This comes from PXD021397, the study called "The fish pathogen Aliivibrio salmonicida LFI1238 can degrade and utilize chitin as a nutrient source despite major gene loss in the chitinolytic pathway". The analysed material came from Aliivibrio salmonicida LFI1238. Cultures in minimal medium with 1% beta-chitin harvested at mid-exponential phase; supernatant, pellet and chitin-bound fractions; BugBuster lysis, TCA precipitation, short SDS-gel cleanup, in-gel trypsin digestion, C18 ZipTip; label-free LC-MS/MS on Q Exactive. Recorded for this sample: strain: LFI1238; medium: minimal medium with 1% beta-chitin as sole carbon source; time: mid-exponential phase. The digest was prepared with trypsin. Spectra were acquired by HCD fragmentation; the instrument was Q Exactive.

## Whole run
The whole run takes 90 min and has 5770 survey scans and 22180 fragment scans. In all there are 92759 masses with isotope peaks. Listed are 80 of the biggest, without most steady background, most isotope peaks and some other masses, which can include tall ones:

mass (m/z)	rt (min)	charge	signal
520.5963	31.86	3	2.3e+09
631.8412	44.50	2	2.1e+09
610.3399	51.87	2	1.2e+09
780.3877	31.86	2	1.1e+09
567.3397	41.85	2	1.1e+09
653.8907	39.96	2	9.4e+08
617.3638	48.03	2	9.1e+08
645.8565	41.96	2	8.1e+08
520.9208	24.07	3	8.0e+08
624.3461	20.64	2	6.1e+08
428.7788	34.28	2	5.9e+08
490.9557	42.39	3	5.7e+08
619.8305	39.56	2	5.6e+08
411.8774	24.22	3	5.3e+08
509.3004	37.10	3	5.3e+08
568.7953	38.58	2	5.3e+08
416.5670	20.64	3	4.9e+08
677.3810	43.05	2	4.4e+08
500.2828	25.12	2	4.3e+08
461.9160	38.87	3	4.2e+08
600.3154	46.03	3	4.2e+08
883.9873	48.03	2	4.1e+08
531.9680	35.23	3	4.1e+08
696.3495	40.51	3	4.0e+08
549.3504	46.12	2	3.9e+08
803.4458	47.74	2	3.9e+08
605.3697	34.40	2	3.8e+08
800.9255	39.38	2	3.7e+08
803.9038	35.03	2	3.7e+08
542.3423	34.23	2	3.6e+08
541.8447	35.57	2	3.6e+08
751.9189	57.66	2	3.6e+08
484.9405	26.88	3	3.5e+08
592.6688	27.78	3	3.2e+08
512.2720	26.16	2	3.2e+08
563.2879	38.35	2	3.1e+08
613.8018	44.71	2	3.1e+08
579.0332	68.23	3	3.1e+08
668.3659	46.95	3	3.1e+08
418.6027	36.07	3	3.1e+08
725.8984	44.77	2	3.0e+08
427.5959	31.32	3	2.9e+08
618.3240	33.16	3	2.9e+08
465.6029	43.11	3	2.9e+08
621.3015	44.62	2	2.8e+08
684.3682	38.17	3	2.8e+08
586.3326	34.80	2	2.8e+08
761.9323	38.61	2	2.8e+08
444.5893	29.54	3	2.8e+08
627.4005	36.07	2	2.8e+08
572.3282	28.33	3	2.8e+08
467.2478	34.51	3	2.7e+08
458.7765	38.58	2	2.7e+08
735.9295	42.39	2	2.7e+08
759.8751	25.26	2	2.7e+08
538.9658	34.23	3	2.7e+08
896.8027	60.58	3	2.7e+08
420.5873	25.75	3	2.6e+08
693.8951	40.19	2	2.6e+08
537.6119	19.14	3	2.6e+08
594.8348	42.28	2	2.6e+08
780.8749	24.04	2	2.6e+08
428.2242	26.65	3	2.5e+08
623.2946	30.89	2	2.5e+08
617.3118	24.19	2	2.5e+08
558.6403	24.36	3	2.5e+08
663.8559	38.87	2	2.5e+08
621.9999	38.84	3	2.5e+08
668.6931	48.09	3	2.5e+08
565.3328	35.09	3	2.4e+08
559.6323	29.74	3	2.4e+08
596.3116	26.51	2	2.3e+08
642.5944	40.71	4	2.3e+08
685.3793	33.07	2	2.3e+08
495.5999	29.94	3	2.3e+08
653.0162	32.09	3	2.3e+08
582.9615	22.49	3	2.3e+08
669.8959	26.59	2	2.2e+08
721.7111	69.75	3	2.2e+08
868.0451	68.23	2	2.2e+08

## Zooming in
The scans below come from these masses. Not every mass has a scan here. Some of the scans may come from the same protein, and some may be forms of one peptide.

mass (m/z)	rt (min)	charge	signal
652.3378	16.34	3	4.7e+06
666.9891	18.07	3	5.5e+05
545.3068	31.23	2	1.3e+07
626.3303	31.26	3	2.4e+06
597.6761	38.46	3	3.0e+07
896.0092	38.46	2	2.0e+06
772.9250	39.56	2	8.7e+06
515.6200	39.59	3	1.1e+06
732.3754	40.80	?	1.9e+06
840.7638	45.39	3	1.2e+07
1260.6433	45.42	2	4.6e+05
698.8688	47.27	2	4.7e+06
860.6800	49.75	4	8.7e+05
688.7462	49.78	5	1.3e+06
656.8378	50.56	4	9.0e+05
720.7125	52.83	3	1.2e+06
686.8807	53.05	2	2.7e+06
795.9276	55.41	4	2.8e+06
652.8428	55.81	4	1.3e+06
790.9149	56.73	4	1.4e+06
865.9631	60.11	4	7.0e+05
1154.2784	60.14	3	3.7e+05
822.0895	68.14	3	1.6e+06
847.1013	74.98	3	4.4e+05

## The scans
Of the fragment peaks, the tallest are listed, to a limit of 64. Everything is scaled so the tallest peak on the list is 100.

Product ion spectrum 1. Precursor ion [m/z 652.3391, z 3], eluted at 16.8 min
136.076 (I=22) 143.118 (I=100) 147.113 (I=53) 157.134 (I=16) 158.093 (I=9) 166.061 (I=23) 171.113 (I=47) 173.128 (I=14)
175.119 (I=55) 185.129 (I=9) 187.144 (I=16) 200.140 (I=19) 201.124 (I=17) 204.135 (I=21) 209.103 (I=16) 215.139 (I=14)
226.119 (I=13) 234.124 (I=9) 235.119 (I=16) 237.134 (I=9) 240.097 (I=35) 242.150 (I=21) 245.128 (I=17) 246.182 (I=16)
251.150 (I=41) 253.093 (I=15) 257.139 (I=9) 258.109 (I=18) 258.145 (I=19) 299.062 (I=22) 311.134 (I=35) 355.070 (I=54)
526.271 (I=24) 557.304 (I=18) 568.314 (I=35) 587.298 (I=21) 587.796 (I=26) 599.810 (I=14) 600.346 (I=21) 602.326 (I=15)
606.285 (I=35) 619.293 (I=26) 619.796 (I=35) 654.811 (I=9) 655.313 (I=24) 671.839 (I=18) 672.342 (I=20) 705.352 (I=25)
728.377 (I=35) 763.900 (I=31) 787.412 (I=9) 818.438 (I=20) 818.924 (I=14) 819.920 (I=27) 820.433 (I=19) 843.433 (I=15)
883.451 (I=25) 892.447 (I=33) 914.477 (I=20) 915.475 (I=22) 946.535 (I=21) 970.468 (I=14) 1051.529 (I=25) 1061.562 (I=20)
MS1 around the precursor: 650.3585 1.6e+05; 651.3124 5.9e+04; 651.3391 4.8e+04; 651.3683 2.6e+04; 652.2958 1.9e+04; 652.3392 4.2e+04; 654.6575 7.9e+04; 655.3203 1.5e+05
Assignments: no ion series assigned
Match: no confident match
Several fragments fit a peptide of similar m/z: AVEQALGSHDKLVTNSER, 3+, precursor 652.00. Ions: b2 171.113, y1 175.119, y5 606.285, y6 705.352, y7 818.438, y8 946.535, y9 1061.562

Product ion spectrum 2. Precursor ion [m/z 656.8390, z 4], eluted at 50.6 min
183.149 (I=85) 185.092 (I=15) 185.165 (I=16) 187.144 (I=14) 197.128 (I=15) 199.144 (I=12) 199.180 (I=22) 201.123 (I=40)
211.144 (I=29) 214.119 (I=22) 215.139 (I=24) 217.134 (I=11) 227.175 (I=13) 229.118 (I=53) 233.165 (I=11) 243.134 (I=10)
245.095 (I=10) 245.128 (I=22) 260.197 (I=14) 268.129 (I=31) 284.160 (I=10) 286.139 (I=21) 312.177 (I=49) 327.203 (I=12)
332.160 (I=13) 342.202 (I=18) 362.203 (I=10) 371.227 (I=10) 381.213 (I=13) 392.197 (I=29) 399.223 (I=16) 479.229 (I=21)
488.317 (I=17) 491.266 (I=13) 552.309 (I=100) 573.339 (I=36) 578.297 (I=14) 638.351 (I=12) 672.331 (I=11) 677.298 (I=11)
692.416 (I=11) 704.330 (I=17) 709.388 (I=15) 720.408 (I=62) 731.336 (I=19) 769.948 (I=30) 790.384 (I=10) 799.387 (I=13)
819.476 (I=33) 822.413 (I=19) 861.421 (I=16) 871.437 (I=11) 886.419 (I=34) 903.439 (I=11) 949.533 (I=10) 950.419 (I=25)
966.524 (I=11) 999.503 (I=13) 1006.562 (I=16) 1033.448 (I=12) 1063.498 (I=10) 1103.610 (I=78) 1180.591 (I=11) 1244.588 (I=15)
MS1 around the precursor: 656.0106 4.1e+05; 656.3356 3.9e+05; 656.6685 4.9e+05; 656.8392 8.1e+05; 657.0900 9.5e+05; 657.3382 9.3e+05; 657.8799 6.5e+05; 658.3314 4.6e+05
Assignments:
ion	m/z
y8	950.419
y9	1063.498
y12²⁺	704.330
y16²⁺	903.439
b5	573.339
b6	720.408
b7	819.476
y7-CH4SO	799.387
y8-CH4SO	886.419
y9-CH4SO	999.503
y11-CH4SO	1244.588
y12-CH4SO²⁺	672.331
y16-CH4SO²⁺	871.437
a6	692.416
Match: KISPFFVPSTIVNMISGHM[Oxidation]SIM[Oxidation]R
Estimated confidence: 90%

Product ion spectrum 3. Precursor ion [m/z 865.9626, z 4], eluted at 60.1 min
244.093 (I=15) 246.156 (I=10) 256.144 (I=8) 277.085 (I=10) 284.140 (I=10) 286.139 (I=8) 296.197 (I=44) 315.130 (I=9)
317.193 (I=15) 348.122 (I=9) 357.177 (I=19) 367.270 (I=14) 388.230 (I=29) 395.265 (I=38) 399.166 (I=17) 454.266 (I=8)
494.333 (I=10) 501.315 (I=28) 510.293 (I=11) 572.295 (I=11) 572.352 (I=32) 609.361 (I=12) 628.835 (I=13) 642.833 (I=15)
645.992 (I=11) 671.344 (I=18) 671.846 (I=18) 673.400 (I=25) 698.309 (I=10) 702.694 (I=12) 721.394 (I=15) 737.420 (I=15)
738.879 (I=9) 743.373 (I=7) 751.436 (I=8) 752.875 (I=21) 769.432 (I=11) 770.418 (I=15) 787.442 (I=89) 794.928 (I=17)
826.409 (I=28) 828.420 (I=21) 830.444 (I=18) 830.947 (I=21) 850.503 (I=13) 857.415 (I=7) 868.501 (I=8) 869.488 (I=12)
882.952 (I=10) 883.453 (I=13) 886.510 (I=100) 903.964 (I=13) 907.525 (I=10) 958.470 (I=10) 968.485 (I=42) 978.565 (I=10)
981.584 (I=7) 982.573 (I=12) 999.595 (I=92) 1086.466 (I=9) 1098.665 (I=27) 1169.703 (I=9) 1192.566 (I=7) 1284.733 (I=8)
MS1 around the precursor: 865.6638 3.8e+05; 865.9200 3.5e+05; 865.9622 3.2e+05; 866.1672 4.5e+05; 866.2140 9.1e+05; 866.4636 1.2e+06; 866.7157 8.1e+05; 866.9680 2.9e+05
Assignments:
ion	m/z
y2	246.156
y3	317.193
y4	388.230
y5	501.315
y6	572.352
y7	673.400
y8	787.442
y9	886.510
y10	999.595
y11	1098.665
y12	1169.703
y13	1284.733
b3	296.197
b4	395.265
b5	494.333
b6	609.361
b8	737.420
b9	850.503
b10	907.525
b11	978.565
b16²⁺	721.394
b17²⁺	794.928
b18²⁺	830.444
b19²⁺	903.964
b20²⁺	968.485
y8-H2O	769.432
y8-NH3	770.418
y9-H2O	868.501
y9-NH3	869.488
y10-H2O	981.584
y10-NH3	982.573
a4	367.270
DAG internal	244.093
M[Oxidation]E internal	277.085
VDA internal	286.139
GADA internal	315.130
AM[Oxidation]E internal	348.122
DAGI internal	357.177
PVVVD internal	510.293
b18²⁺ 13C	830.947
Match: VPVVVDAGIGAPSHAAFAM[Oxidation]ELGADAVLVNTAIAAAR
Estimated confidence: 99%

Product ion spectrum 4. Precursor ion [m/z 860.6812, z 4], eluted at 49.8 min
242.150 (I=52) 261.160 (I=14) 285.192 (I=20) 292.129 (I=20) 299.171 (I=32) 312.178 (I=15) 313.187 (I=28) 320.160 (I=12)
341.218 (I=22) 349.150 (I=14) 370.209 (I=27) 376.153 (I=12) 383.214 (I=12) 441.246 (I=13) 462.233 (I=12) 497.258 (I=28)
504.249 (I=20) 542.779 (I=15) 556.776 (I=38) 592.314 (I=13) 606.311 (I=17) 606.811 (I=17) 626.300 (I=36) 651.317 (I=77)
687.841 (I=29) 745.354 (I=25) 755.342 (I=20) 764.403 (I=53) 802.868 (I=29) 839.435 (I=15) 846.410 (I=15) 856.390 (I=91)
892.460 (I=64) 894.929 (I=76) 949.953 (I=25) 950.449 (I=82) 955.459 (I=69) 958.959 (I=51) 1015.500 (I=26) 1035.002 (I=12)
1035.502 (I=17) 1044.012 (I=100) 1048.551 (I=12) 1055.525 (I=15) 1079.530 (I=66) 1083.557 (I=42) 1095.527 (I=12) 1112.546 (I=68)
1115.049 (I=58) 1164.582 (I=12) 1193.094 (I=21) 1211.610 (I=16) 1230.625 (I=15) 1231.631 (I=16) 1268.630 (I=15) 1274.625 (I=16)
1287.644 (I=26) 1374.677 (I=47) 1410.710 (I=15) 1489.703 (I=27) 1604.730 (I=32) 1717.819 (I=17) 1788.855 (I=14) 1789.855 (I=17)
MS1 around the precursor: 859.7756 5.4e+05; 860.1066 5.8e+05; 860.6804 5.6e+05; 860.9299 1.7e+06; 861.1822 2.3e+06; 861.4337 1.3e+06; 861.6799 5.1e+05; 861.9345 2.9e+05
Assignments:
ion	m/z
y2	312.178
y3	383.214
y4	497.258
y5	626.300
y6	755.342
y7	856.390
y8	955.459
y9	1083.557
y10	1230.625
y11	1287.644
y12	1374.677
y12²⁺	687.841
y13	1489.703
y13²⁺	745.354
y14	1604.730
y14²⁺	802.868
y15	1717.819
y16	1788.855
y16²⁺	894.929
y17²⁺	958.959
y18²⁺	1015.500
y19²⁺	1044.012
y20²⁺	1079.530
y21²⁺	1115.049
y22²⁺	1164.582
y23²⁺	1193.094
y24²⁺	1274.625
b4	504.249
b5	651.317
b6	764.403
b7	892.460
b8	1055.525
b9	1112.546
b9²⁺	556.776
b10	1211.610
b10²⁺	606.311
b13	1410.710
y10-H2O²⁺	606.811
y17-H2O²⁺	949.953
y17-NH3²⁺	950.449
y19-H2O²⁺	1035.002
y19-NH3²⁺	1035.502
b9-CH4SO	1048.551
b9-NH3	1095.527
IQ internal	242.150
LF internal	261.160
QY internal	292.129
GIQ internal	299.171
IQA internal	313.187
YGV internal	320.160
QYG internal	349.150
AGIQ internal	370.209
M[Oxidation]DL internal	376.153
IQYG internal	462.233
y10 13C	1231.631
y16 13C	1789.855
Match: KM[Oxidation]DLFIQYGVAAGIQALDDSGFKVTEENAHR
Estimated confidence: 99%

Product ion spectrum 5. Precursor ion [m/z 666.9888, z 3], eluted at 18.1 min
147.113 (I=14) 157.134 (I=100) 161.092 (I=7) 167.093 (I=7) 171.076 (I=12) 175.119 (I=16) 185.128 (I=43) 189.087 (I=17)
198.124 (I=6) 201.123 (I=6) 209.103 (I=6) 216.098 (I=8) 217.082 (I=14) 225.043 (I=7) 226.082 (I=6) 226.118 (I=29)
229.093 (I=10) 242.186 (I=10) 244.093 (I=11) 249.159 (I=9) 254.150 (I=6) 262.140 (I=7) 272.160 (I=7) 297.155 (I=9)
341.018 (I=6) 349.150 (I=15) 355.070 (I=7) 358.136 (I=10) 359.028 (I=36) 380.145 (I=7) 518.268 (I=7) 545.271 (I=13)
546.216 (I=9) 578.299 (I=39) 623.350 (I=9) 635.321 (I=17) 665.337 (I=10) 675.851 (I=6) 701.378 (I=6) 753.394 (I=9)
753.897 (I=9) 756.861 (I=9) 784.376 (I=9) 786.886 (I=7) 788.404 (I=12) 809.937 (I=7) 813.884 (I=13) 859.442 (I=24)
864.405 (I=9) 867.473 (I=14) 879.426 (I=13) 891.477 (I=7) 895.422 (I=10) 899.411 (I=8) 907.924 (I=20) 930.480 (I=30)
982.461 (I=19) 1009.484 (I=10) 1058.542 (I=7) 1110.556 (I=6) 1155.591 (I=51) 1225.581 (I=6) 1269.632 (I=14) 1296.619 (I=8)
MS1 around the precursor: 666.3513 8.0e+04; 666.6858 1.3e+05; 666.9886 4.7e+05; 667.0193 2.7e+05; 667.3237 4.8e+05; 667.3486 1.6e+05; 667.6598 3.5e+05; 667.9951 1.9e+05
Assignments:
ion	m/z
y1	147.113
y2	262.140
y4	545.271
y5	701.378
y6	788.404
y7	859.442
y8	930.480
y9	1058.542
y10	1155.591
y10²⁺	578.299
y11	1269.632
y11²⁺	635.321
y13²⁺	756.861
y14²⁺	813.884
y15²⁺	864.405
y16²⁺	907.924
b2	185.128
b3	272.160
y3-NH3²⁺	216.098
y16-NH3²⁺	899.411
b3-H2O	254.150
a2	157.134
ST-CO internal	161.092
ST-H2O internal	171.076
ST internal	189.087
PQ-CO internal	198.124
LS internal	201.123
NE-H2O internal	226.082
PQ internal	226.118
NN internal	229.093
NE internal	244.093
PQA internal	297.155
NNE internal	358.136
Match: ALSTNNENPQAASRPWDK
Estimated confidence: 90%

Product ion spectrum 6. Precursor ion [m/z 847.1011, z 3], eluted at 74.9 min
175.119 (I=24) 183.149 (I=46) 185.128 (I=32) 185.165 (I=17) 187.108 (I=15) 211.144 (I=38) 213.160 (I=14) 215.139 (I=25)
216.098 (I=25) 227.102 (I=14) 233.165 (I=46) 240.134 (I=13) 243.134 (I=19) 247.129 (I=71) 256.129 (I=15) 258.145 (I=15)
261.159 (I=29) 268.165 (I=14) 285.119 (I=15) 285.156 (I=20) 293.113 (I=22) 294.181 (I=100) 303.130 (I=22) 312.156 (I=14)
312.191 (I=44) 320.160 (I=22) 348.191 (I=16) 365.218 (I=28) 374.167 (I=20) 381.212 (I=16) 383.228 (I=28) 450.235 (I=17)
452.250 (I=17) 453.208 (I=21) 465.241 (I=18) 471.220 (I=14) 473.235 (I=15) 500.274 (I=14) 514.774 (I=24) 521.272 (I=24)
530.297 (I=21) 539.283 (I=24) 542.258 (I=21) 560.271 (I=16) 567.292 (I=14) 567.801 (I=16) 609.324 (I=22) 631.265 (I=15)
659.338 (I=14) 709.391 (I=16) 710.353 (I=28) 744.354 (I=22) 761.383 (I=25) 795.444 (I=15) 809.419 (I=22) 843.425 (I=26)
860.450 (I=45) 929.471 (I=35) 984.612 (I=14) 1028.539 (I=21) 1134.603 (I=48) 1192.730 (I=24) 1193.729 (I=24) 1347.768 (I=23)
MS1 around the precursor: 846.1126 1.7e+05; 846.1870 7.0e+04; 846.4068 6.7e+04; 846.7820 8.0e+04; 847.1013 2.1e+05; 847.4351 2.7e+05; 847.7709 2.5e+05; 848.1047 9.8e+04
Assignments:
ion	m/z
y2	247.129
b2	185.128
b3	348.191
b7	761.383
b8	860.450
b6-NH3	631.265
b7-NH3	744.354
b8-NH3	843.425
b9-H2O	929.471
b10-H2O	1028.539
VAS-H2O internal	240.134
VAS internal	258.145
SSQ-H2O internal	285.119
NGL internal	285.156
PLT-H2O internal	294.181
SSQ internal	303.130
PLT internal	312.191
TAF internal	320.160
SSQA internal	374.167
PLTA internal	383.228
PLTAF internal	530.297
Match: LAYENGLVSVSSQAVASSPLTAFLD
Estimated confidence: 90%

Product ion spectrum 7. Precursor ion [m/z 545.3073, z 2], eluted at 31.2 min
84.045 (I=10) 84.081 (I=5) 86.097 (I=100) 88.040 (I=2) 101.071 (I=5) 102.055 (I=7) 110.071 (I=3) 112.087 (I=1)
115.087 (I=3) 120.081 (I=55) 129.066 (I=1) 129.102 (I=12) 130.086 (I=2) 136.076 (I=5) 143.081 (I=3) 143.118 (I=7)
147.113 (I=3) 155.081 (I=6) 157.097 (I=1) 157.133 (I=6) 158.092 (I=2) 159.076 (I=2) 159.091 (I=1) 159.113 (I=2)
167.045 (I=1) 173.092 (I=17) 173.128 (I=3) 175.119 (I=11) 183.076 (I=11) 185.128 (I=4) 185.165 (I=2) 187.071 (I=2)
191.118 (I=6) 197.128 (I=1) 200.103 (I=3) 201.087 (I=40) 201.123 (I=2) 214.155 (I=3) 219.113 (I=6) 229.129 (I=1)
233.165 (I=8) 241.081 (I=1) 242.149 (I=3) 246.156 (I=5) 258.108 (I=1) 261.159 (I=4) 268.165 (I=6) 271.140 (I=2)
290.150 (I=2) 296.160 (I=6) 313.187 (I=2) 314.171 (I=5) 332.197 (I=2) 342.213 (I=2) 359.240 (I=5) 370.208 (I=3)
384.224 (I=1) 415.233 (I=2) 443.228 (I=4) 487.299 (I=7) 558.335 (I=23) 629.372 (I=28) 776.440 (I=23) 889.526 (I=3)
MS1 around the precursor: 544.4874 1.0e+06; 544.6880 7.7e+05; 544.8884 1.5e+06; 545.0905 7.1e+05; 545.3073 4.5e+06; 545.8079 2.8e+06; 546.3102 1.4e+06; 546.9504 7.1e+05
Assignments:
ion	m/z
y1	175.119
y2	246.156
y3	359.240
y4	487.299
y5	558.335
y6	629.372
y7	776.440
y8	889.526
b2	201.087
b3	314.171
y1-NH3	158.092
y2-NH3	229.129
y3-NH3	342.213
b2-H2O	183.076
b3-H2O	296.160
b4-H2O	443.228
a1	102.055
a2	173.092
AA-CO internal	115.087
AA internal	143.081
AI-CO internal	157.133
AI internal	185.128
FA-CO internal	191.118
AQ internal	200.103
QL-CO internal	214.155
FA internal	219.113
IF-CO internal	233.165
QL internal	242.149
IF internal	261.159
AAQ internal	271.140
FAA internal	290.150
AQL internal	313.187
AIF internal	332.197
AAQL internal	384.224
immonium E-H2O	84.045
immonium L/I	86.097
immonium Q	101.071
immonium R-NH3	112.087
immonium F	120.081
Match: EAIFAAQLAR
Estimated confidence: 99%

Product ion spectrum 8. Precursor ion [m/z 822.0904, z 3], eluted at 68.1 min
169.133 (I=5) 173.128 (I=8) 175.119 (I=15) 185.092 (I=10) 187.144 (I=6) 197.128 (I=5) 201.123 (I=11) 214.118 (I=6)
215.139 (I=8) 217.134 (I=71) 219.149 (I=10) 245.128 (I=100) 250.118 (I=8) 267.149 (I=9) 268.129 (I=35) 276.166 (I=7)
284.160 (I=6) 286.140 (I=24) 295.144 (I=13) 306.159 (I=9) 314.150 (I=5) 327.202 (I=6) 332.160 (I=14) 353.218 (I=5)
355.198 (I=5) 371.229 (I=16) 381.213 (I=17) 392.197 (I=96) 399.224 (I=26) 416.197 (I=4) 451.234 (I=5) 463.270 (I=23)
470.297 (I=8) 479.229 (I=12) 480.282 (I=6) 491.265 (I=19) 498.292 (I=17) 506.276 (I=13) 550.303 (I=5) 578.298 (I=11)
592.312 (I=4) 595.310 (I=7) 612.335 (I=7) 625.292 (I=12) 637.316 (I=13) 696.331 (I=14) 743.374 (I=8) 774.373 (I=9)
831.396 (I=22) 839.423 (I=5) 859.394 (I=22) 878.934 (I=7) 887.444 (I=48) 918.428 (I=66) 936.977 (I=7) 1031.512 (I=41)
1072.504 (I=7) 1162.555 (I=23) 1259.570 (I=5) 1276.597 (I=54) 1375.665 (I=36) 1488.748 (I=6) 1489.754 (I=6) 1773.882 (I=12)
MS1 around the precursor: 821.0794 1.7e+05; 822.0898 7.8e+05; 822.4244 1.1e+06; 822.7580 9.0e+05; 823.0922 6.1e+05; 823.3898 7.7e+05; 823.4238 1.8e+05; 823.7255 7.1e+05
Assignments:
ion	m/z
y1	175.119
y2	306.159
y4	506.276
y5	637.316
y6	774.373
y7	831.396
y7²⁺	416.197
y8	918.428
y9	1031.512
y10	1162.555
y11	1276.597
y12	1375.665
y13	1488.748
y16	1773.882
y16²⁺	887.444
y17²⁺	936.977
b2	201.123
b5	592.312
y4-NH3²⁺	245.128
y11-NH3	1259.570
y16-NH3²⁺	878.934
a2	173.128
VP-CO internal	169.133
SP internal	185.092
TI-CO internal	187.144
VP internal	197.128
VN internal	214.118
TI internal	215.139
FF-CO internal	267.149
PST-H2O internal	268.129
VPS internal	284.160
PST internal	286.140
FF internal	295.144
SPF-H2O internal	314.150
IVN internal	327.202
SPF internal	332.160
PFF internal	392.197
PSTI internal	399.224
SPFF internal	479.229
PFFV internal	491.265
PSTIV internal	498.292
PSTIVN internal	612.335
y13 13C	1489.754
Match: ISPFFVPSTIVNMISGHMSIMR
Estimated confidence: 99%

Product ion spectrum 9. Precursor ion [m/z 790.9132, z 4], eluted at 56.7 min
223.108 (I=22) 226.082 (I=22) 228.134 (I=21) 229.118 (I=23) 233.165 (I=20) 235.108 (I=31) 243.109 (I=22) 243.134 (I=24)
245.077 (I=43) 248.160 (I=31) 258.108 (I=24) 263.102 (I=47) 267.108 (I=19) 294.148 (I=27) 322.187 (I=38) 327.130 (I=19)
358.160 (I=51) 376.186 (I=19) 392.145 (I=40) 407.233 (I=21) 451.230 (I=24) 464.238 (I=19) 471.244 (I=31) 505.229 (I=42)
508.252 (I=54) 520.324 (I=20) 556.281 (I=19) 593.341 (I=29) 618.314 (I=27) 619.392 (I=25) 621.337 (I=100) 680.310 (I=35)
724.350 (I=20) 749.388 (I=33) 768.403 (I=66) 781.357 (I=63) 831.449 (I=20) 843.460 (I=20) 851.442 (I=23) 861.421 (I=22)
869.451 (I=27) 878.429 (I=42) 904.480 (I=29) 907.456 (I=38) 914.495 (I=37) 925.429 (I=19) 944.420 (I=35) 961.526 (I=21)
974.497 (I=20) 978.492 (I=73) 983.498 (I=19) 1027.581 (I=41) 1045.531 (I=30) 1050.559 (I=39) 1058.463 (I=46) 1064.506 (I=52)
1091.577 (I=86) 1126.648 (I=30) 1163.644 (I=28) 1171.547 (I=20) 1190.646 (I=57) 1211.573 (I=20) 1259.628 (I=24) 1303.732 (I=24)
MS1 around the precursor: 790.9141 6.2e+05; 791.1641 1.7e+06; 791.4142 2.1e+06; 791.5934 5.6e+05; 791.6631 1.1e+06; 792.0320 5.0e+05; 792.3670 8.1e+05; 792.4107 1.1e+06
Assignments:
ion	m/z
y2	294.148
y3	407.233
y7	907.456
y8	978.492
y9	1091.577
y10	1190.646
y11	1303.732
y15²⁺	904.480
b3	322.187
b4	451.230
b5	508.252
b6	621.337
b7	768.403
b8	869.451
b9	983.498
b10²⁺	556.281
y7-CH4SO	843.460
y8-CH4SO	914.495
y9-CH4SO	1027.581
y10-CH4SO	1126.648
b8-H2O	851.442
a6	593.341
DEL internal	358.160
LFD internal	376.186
FDE internal	392.145
DELL internal	471.244
ELFD internal	505.229
Match: LAHEGIFTNQELFDELLVLADEQKLM[Oxidation]K
Estimated confidence: 99%

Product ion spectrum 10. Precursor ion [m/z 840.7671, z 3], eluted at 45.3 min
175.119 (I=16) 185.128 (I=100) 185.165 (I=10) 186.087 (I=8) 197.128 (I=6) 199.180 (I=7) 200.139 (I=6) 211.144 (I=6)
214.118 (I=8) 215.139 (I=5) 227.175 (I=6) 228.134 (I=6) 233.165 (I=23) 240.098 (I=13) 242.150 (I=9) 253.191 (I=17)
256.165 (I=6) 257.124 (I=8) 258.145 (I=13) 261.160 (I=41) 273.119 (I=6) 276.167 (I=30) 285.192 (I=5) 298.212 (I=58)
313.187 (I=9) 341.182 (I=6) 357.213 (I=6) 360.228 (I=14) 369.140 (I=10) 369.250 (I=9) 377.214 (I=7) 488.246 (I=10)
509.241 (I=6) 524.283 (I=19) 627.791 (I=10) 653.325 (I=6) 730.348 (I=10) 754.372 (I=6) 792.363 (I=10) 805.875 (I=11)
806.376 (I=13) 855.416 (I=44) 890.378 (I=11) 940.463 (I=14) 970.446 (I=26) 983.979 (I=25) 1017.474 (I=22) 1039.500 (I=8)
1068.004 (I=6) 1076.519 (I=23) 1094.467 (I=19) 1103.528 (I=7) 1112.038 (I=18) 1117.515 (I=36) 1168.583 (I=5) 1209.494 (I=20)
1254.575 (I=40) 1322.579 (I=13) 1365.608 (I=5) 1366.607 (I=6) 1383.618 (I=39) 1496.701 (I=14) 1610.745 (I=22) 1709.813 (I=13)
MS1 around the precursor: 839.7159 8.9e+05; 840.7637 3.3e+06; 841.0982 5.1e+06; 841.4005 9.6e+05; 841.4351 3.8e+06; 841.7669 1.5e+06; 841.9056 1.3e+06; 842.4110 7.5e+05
Assignments:
ion	m/z
y1	175.119
y2	276.167
y3	377.214
y4	524.283
y5	653.325
y6	754.372
y7	855.416
y8	970.446
y9	1117.515
y10	1254.575
y10²⁺	627.791
y11	1383.618
y12	1496.701
y13	1610.745
y13²⁺	805.875
y14	1709.813
y16²⁺	940.463
y17²⁺	983.979
y19²⁺	1076.519
y20²⁺	1112.038
y21²⁺	1168.583
b2	185.128
b3	298.212
b4	369.250
y11-H2O	1365.608
y18-NH3²⁺	1039.500
y19-NH3²⁺	1068.004
y20-NH3²⁺	1103.528
GQ internal	186.087
LL-CO internal	199.180
NI-CO internal	200.139
VN internal	214.118
LL internal	227.175
NI internal	228.134
LAG internal	242.150
AGQ internal	257.124
SGI internal	258.145
GQS internal	273.119
SGIV internal	357.213
y13²⁺ 13C	806.376
y11-H2O 13C	1366.607
Match: ALLAGQSGIVNIEHFDTTEFTTR
Estimated confidence: 99%
Further peaks fit a co-eluting peptide: LFVIDGFC[Carbamidomethyl]GANPDTR, 2+, precursor 841.40. Ions: b2 261.160, b3 360.228, y4 488.246, y7 730.348, y8 890.378, y10 1094.467, y11 1209.494, y12 1322.579

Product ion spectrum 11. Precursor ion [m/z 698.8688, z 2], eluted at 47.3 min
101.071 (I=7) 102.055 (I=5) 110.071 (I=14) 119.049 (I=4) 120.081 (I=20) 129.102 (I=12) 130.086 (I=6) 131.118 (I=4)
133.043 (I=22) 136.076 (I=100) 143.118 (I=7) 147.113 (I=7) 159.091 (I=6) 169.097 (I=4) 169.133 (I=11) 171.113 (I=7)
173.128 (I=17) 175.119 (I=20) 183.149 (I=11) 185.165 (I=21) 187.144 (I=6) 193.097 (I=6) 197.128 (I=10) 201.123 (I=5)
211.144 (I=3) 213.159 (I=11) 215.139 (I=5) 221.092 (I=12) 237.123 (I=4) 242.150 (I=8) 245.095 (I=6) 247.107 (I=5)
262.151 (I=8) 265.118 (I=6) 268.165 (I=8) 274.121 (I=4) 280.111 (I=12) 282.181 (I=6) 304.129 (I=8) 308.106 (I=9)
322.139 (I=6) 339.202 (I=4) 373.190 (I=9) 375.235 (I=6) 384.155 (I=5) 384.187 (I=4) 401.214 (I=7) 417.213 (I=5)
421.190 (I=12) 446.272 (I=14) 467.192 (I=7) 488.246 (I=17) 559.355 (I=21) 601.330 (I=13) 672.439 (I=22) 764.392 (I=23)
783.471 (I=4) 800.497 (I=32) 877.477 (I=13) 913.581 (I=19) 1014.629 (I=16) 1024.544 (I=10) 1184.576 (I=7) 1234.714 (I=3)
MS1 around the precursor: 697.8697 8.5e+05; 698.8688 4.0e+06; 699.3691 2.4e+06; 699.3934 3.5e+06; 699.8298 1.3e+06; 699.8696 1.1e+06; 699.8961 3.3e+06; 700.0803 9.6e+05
Assignments:
ion	m/z
y1	175.119
y3	401.214
y4	488.246
y5	601.330
y6	764.392
y7	877.477
y8	1024.544
y9	1184.576
b2	213.159
b3	373.190
y3-NH3	384.187
a2	185.165
LC[Carbamidomethyl]F internal	421.190
immonium E	102.055
immonium F	120.081
immonium C(cam)	133.043
immonium Y	136.076
Match: VLC[Carbamidomethyl]FLYLSPER
Estimated confidence: 99%
Further peaks fit a co-eluting peptide: YGYTLQILALSR, 2+, precursor 699.39. Ions: b2 221.092, y2 262.151, y3 375.235, b3 384.155, y4 446.272, y5 559.355, y6 672.439, y7 800.497, y8 913.581, y9 1014.629, y11 1234.714

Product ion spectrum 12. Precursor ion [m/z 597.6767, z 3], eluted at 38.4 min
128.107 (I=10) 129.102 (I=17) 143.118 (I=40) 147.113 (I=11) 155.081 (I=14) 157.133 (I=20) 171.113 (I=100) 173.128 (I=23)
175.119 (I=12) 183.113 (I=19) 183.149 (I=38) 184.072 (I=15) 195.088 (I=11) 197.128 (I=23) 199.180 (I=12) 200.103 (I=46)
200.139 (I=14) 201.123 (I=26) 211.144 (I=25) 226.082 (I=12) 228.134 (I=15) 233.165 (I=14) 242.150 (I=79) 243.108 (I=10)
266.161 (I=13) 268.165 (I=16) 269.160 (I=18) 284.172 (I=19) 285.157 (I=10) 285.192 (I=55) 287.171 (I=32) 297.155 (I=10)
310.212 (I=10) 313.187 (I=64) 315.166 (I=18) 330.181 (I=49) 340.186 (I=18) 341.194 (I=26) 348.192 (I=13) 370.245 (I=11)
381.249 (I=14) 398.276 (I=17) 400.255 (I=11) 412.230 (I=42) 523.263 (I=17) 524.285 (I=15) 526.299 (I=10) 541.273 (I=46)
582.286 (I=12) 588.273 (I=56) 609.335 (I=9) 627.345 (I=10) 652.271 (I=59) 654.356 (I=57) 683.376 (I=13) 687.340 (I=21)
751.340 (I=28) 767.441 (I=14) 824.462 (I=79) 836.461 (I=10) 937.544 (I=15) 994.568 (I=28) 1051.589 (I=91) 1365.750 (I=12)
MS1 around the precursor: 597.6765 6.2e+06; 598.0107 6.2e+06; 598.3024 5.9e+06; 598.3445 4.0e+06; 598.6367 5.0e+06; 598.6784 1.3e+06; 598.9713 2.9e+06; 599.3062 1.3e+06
Assignments:
ion	m/z
y1	147.113
y2	284.172
y3	341.194
y4	412.230
y5	541.273
y6	654.356
y7	767.441
y8	824.462
y9	937.544
y10	994.568
y11	1051.589
y11²⁺	526.299
y15	1365.750
y15²⁺	683.376
b2	171.113
b3	242.150
b4	313.187
b8	627.345
y1-H2O	129.102
y2-H2O	266.161
y5-H2O	523.263
b8-H2O	609.335
b11-H2O	836.461
a2	143.118
a4	285.192
GH internal	195.088
GAA internal	200.103
GIG internal	228.134
GIGG internal	285.157
IGSG internal	315.166
Match: IGAAIGSGIGGLGLIEAGHK
Estimated confidence: 99%

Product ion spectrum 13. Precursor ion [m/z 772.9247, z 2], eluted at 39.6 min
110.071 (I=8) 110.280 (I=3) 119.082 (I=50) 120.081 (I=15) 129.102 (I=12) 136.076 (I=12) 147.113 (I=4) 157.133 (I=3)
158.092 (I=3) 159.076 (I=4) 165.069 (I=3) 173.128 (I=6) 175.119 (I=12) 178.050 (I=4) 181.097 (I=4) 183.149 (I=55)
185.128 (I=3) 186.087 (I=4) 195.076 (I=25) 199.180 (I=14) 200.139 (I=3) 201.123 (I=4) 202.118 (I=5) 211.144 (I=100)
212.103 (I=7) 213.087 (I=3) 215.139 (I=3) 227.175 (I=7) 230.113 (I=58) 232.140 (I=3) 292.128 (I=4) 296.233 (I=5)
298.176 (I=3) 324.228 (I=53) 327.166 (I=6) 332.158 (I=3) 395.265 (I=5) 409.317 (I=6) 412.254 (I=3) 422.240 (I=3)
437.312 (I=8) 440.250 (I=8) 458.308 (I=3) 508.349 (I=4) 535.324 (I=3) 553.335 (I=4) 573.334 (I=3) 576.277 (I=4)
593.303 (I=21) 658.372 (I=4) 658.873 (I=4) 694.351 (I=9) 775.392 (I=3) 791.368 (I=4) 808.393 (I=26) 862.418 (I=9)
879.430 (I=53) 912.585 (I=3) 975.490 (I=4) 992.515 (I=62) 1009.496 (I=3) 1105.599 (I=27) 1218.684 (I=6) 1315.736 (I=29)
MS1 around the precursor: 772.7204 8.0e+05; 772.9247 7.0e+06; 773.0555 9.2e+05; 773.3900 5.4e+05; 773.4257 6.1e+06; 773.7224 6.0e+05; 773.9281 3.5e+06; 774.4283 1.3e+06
Assignments:
ion	m/z
y1	175.119
y5	593.303
y6	694.351
y7	808.393
y8	879.430
y9	992.515
y10	1105.599
y11	1218.684
y12	1315.736
y12²⁺	658.372
b2	230.113
b3	327.166
b4	440.250
b5	553.335
y1-NH3	158.092
y3-NH3	332.158
y5-NH3	576.277
y7-NH3	791.368
y9-NH3	975.490
b2-H2O	212.103
b2-NH3	213.087
b4-H2O	422.240
b5-H2O	535.324
a2	202.118
a4	412.254
IA-CO internal	157.133
PL-CO internal	183.149
IA internal	185.128
AN internal	186.087
LI-CO internal	199.180
PL internal	211.144
LI internal	227.175
PLI internal	324.228
PLII internal	437.312
PLIIA internal	508.349
immonium F	120.081
y12²⁺ 13C	658.873
Match: TQPLIIANTPFSSR
Estimated confidence: 99%

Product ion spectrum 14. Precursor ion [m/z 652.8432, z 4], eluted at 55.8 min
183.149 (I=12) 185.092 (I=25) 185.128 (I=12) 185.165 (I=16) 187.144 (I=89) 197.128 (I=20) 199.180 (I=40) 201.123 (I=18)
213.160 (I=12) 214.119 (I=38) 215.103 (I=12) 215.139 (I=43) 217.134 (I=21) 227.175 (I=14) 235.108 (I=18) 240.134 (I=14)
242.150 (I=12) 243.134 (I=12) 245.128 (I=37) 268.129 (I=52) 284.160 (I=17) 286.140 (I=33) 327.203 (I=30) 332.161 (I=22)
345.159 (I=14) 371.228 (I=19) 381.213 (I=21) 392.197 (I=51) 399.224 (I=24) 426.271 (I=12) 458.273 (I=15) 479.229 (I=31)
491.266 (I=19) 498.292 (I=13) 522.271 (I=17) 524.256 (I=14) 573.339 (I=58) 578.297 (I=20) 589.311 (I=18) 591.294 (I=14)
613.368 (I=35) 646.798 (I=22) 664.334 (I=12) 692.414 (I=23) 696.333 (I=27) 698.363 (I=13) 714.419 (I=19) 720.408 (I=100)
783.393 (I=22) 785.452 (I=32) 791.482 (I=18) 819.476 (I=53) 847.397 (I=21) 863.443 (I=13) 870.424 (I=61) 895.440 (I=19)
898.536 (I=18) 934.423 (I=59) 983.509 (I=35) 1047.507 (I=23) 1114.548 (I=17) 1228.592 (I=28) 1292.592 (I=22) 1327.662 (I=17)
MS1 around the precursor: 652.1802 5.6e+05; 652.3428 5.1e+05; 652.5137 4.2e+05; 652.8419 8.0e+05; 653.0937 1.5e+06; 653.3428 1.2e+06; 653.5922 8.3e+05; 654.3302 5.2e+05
Relative to scan 2, the neutral mass is about 15.98 Da lighter. The peaks in common include that scan's b5, b6 and b7. Shifted by that mass, divided by the ion's charge: scan 2's y8 to 934.423, y9 to 1047.507, y12²⁺ to 696.333, y16²⁺ to 895.440.
Assignments:
ion	m/z
y4	522.271
y7	847.397
y8	934.423
y9	1047.507
y9²⁺	524.256
y11	1292.592
y11²⁺	646.798
y12²⁺	696.333
y16²⁺	895.440
b4	426.271
b5	573.339
b6	720.408
b7	819.476
y4-CH4SO	458.273
y5-CH4SO	589.311
y7-CH4SO	783.393
y8-CH4SO	870.424
y9-CH4SO	983.509
y10-CH4SO	1114.548
y11-CH4SO	1228.592
y12-CH4SO	1327.662
y12-CH4SO²⁺	664.334
y16-CH4SO²⁺	863.443
a6	692.414
a7	791.482
PST-H2O internal	268.129
VPS internal	284.160
PST internal	286.140
IVN internal	327.203
SPF internal	332.161
VNM internal	345.159
PFF internal	392.197
PSTI internal	399.224
SPFF internal	479.229
PFFV internal	491.266
PSTIV internal	498.292
Match: KISPFFVPSTIVNMISGHMSIM[Oxidation]R
Estimated confidence: 80%
Alternative assignments: KISPFFVPSTIVNMISGHM[Oxidation]SIMR - 5%
The site of the modification is ambiguous.

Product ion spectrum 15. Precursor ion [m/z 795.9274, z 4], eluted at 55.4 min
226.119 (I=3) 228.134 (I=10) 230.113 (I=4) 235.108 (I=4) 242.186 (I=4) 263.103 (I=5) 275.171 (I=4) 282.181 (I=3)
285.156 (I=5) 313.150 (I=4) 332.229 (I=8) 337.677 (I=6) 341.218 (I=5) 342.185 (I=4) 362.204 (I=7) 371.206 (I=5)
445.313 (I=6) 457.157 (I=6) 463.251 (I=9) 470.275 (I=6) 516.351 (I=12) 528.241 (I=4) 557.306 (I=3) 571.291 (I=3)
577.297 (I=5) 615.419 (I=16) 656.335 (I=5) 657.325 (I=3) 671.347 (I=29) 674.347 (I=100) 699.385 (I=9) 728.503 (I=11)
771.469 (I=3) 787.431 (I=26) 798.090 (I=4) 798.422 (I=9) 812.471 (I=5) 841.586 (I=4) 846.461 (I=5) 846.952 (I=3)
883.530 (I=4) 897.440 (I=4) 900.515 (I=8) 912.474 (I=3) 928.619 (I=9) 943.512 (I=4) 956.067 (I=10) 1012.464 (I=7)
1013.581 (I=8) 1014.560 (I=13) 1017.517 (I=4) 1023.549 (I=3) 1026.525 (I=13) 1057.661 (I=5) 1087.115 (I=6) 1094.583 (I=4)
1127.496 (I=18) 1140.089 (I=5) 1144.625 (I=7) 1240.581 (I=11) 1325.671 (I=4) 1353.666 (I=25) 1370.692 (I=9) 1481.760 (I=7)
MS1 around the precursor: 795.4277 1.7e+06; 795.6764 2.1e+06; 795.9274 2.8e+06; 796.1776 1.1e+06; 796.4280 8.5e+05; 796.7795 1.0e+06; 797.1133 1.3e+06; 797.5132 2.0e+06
Assignments:
ion	m/z
y3	275.171
y4	362.204
y5	463.251
y6	577.297
y7	674.347
y7²⁺	337.677
y8	787.431
y9	900.515
y10	1014.560
b3	371.206
b4	470.275
b5	557.306
b6	671.347
b8	897.440
b9	1012.464
b10	1127.496
b11	1240.581
b12	1353.666
b13	1481.760
b19²⁺	1026.525
b21²⁺	1140.089
b22³⁺	798.090
y7-H2O	656.335
y7-NH3	657.325
b19-H2O²⁺	1017.517
a12	1325.671
IN internal	228.134
TAG internal	230.113
LK internal	242.186
GIN internal	285.156
PNT internal	313.150
INL internal	341.218
PIM internal	342.185
PEDD internal	457.157
PNTSGA internal	528.241
PIMTAG internal	571.291
b22³⁺ 13C	798.422
Match: RVDVSNPEDDILKPIMTAGINLLPNTSGAK at M+2
Estimated confidence: 99%

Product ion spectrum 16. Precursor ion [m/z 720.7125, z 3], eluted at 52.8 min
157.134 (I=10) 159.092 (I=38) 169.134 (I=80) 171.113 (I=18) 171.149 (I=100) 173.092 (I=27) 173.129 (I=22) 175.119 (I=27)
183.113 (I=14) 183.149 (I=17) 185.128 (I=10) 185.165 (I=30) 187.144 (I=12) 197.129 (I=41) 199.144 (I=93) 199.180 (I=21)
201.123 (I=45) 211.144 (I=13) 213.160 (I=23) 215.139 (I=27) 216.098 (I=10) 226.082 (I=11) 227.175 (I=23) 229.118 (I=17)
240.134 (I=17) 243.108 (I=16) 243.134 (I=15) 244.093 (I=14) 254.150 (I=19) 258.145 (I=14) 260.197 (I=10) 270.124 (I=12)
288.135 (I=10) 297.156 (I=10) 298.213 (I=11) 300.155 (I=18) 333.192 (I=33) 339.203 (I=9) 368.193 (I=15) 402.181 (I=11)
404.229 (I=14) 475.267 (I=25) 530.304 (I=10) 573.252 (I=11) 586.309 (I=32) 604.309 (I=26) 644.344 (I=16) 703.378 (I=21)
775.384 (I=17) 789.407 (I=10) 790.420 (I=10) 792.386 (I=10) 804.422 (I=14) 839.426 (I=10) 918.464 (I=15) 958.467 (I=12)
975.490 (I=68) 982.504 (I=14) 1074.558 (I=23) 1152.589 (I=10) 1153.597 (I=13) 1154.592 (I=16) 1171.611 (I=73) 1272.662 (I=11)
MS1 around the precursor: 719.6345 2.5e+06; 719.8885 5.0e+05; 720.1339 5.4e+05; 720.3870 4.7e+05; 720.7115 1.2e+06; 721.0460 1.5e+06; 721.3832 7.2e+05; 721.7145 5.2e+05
Assignments:
ion	m/z
y2	333.192
y3	404.229
y4	475.267
y5	604.309
y6	703.378
y7	804.422
y8	918.464
y9	975.490
y10	1074.558
y11	1171.611
y11²⁺	586.309
y12	1272.662
b2	199.144
b3	298.213
b7	644.344
b8	775.384
y9-NH3	958.467
y11-H2O	1153.597
y11-NH3	1154.592
a2	171.149
PV-CO internal	169.134
VT-CO internal	173.129
VT-H2O internal	183.113
LT-CO internal	187.144
PV internal	197.129
VT internal	201.123
LT internal	215.139
NT internal	216.098
VE internal	229.118
VTG-H2O internal	240.134
PVG internal	254.150
VTG internal	258.145
VEA internal	300.155
PVGN internal	368.193
immonium W	159.092
Match: VVVTGMGMLTPVGNTVEAAWK
Estimated confidence: 99%

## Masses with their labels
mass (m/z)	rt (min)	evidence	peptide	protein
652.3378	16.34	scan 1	unassigned	-
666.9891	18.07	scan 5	ALSTNNENPQAASRPWDK	fabF
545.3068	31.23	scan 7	EAIFAAQLAR	thiG
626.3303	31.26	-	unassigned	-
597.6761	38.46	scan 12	IGAAIGSGIGGLGLIEAGHK	fabF
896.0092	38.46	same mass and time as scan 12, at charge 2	IGAAIGSGIGGLGLIEAGHK	fabF
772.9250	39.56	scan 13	TQPLIIANTPFSSR	thiG
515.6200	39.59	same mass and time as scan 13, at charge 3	TQPLIIANTPFSSR	thiG
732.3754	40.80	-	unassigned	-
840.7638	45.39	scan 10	ALLAGQSGIVNIEHFDTTEFTTR	fabF
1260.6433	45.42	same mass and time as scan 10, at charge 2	ALLAGQSGIVNIEHFDTTEFTTR	fabF
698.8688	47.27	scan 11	VLC[Carbamidomethyl]FLYLSPER	mukE
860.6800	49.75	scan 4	KM[Oxidation]DLFIQYGVAAGIQALDDSGFKVTEENAHR	fabF
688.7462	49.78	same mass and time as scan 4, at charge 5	KM[Oxidation]DLFIQYGVAAGIQALDDSGFKVTEENAHR	fabF
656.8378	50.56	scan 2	KISPFFVPSTIVNMISGHM[Oxidation]SIM[Oxidation]R	fabF
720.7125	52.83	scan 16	VVVTGMGMLTPVGNTVEAAWK	fabF
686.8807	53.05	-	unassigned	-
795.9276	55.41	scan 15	RVDVSNPEDDILKPIMTAGINLLPNTSGAK at M+2	thiG
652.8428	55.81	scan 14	KISPFFVPSTIVNMISGHMSIM[Oxidation]R (site uncertain)	fabF
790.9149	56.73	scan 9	LAHEGIFTNQELFDELLVLADEQKLM[Oxidation]K	mukE
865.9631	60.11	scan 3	VPVVVDAGIGAPSHAAFAM[Oxidation]ELGADAVLVNTAIAAAR	thiG
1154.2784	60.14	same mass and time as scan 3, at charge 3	VPVVVDAGIGAPSHAAFAM[Oxidation]ELGADAVLVNTAIAAAR	thiG
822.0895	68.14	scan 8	ISPFFVPSTIVNMISGHMSIMR	fabF
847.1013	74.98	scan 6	LAYENGLVSVSSQAVASSPLTAFLD	thiG

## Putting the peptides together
- Scans 2, 4, 5, 8, 10, 12, 14 and 16: 7 peptides of 3-oxoacyl-[acyl-carrier-protein] synthase 2 (fabF, B6EJ01). These scans cover residues 6-49, 70-120, 129-151 and 208-225 of its 413 residues.
- Scans 3, 6, 7, 13 and 15: 5 peptides of Thiazole synthase (thiG, B6EGV5). These scans cover residues 2-15, 47-76, 80-89, 179-214 and 232-256 of its 256 residues.
- Scans 9 and 11: 2 peptides of Chromosome partition protein MukE (mukE, B6ERZ8). These scans cover residues 89-126 of its 238 residues.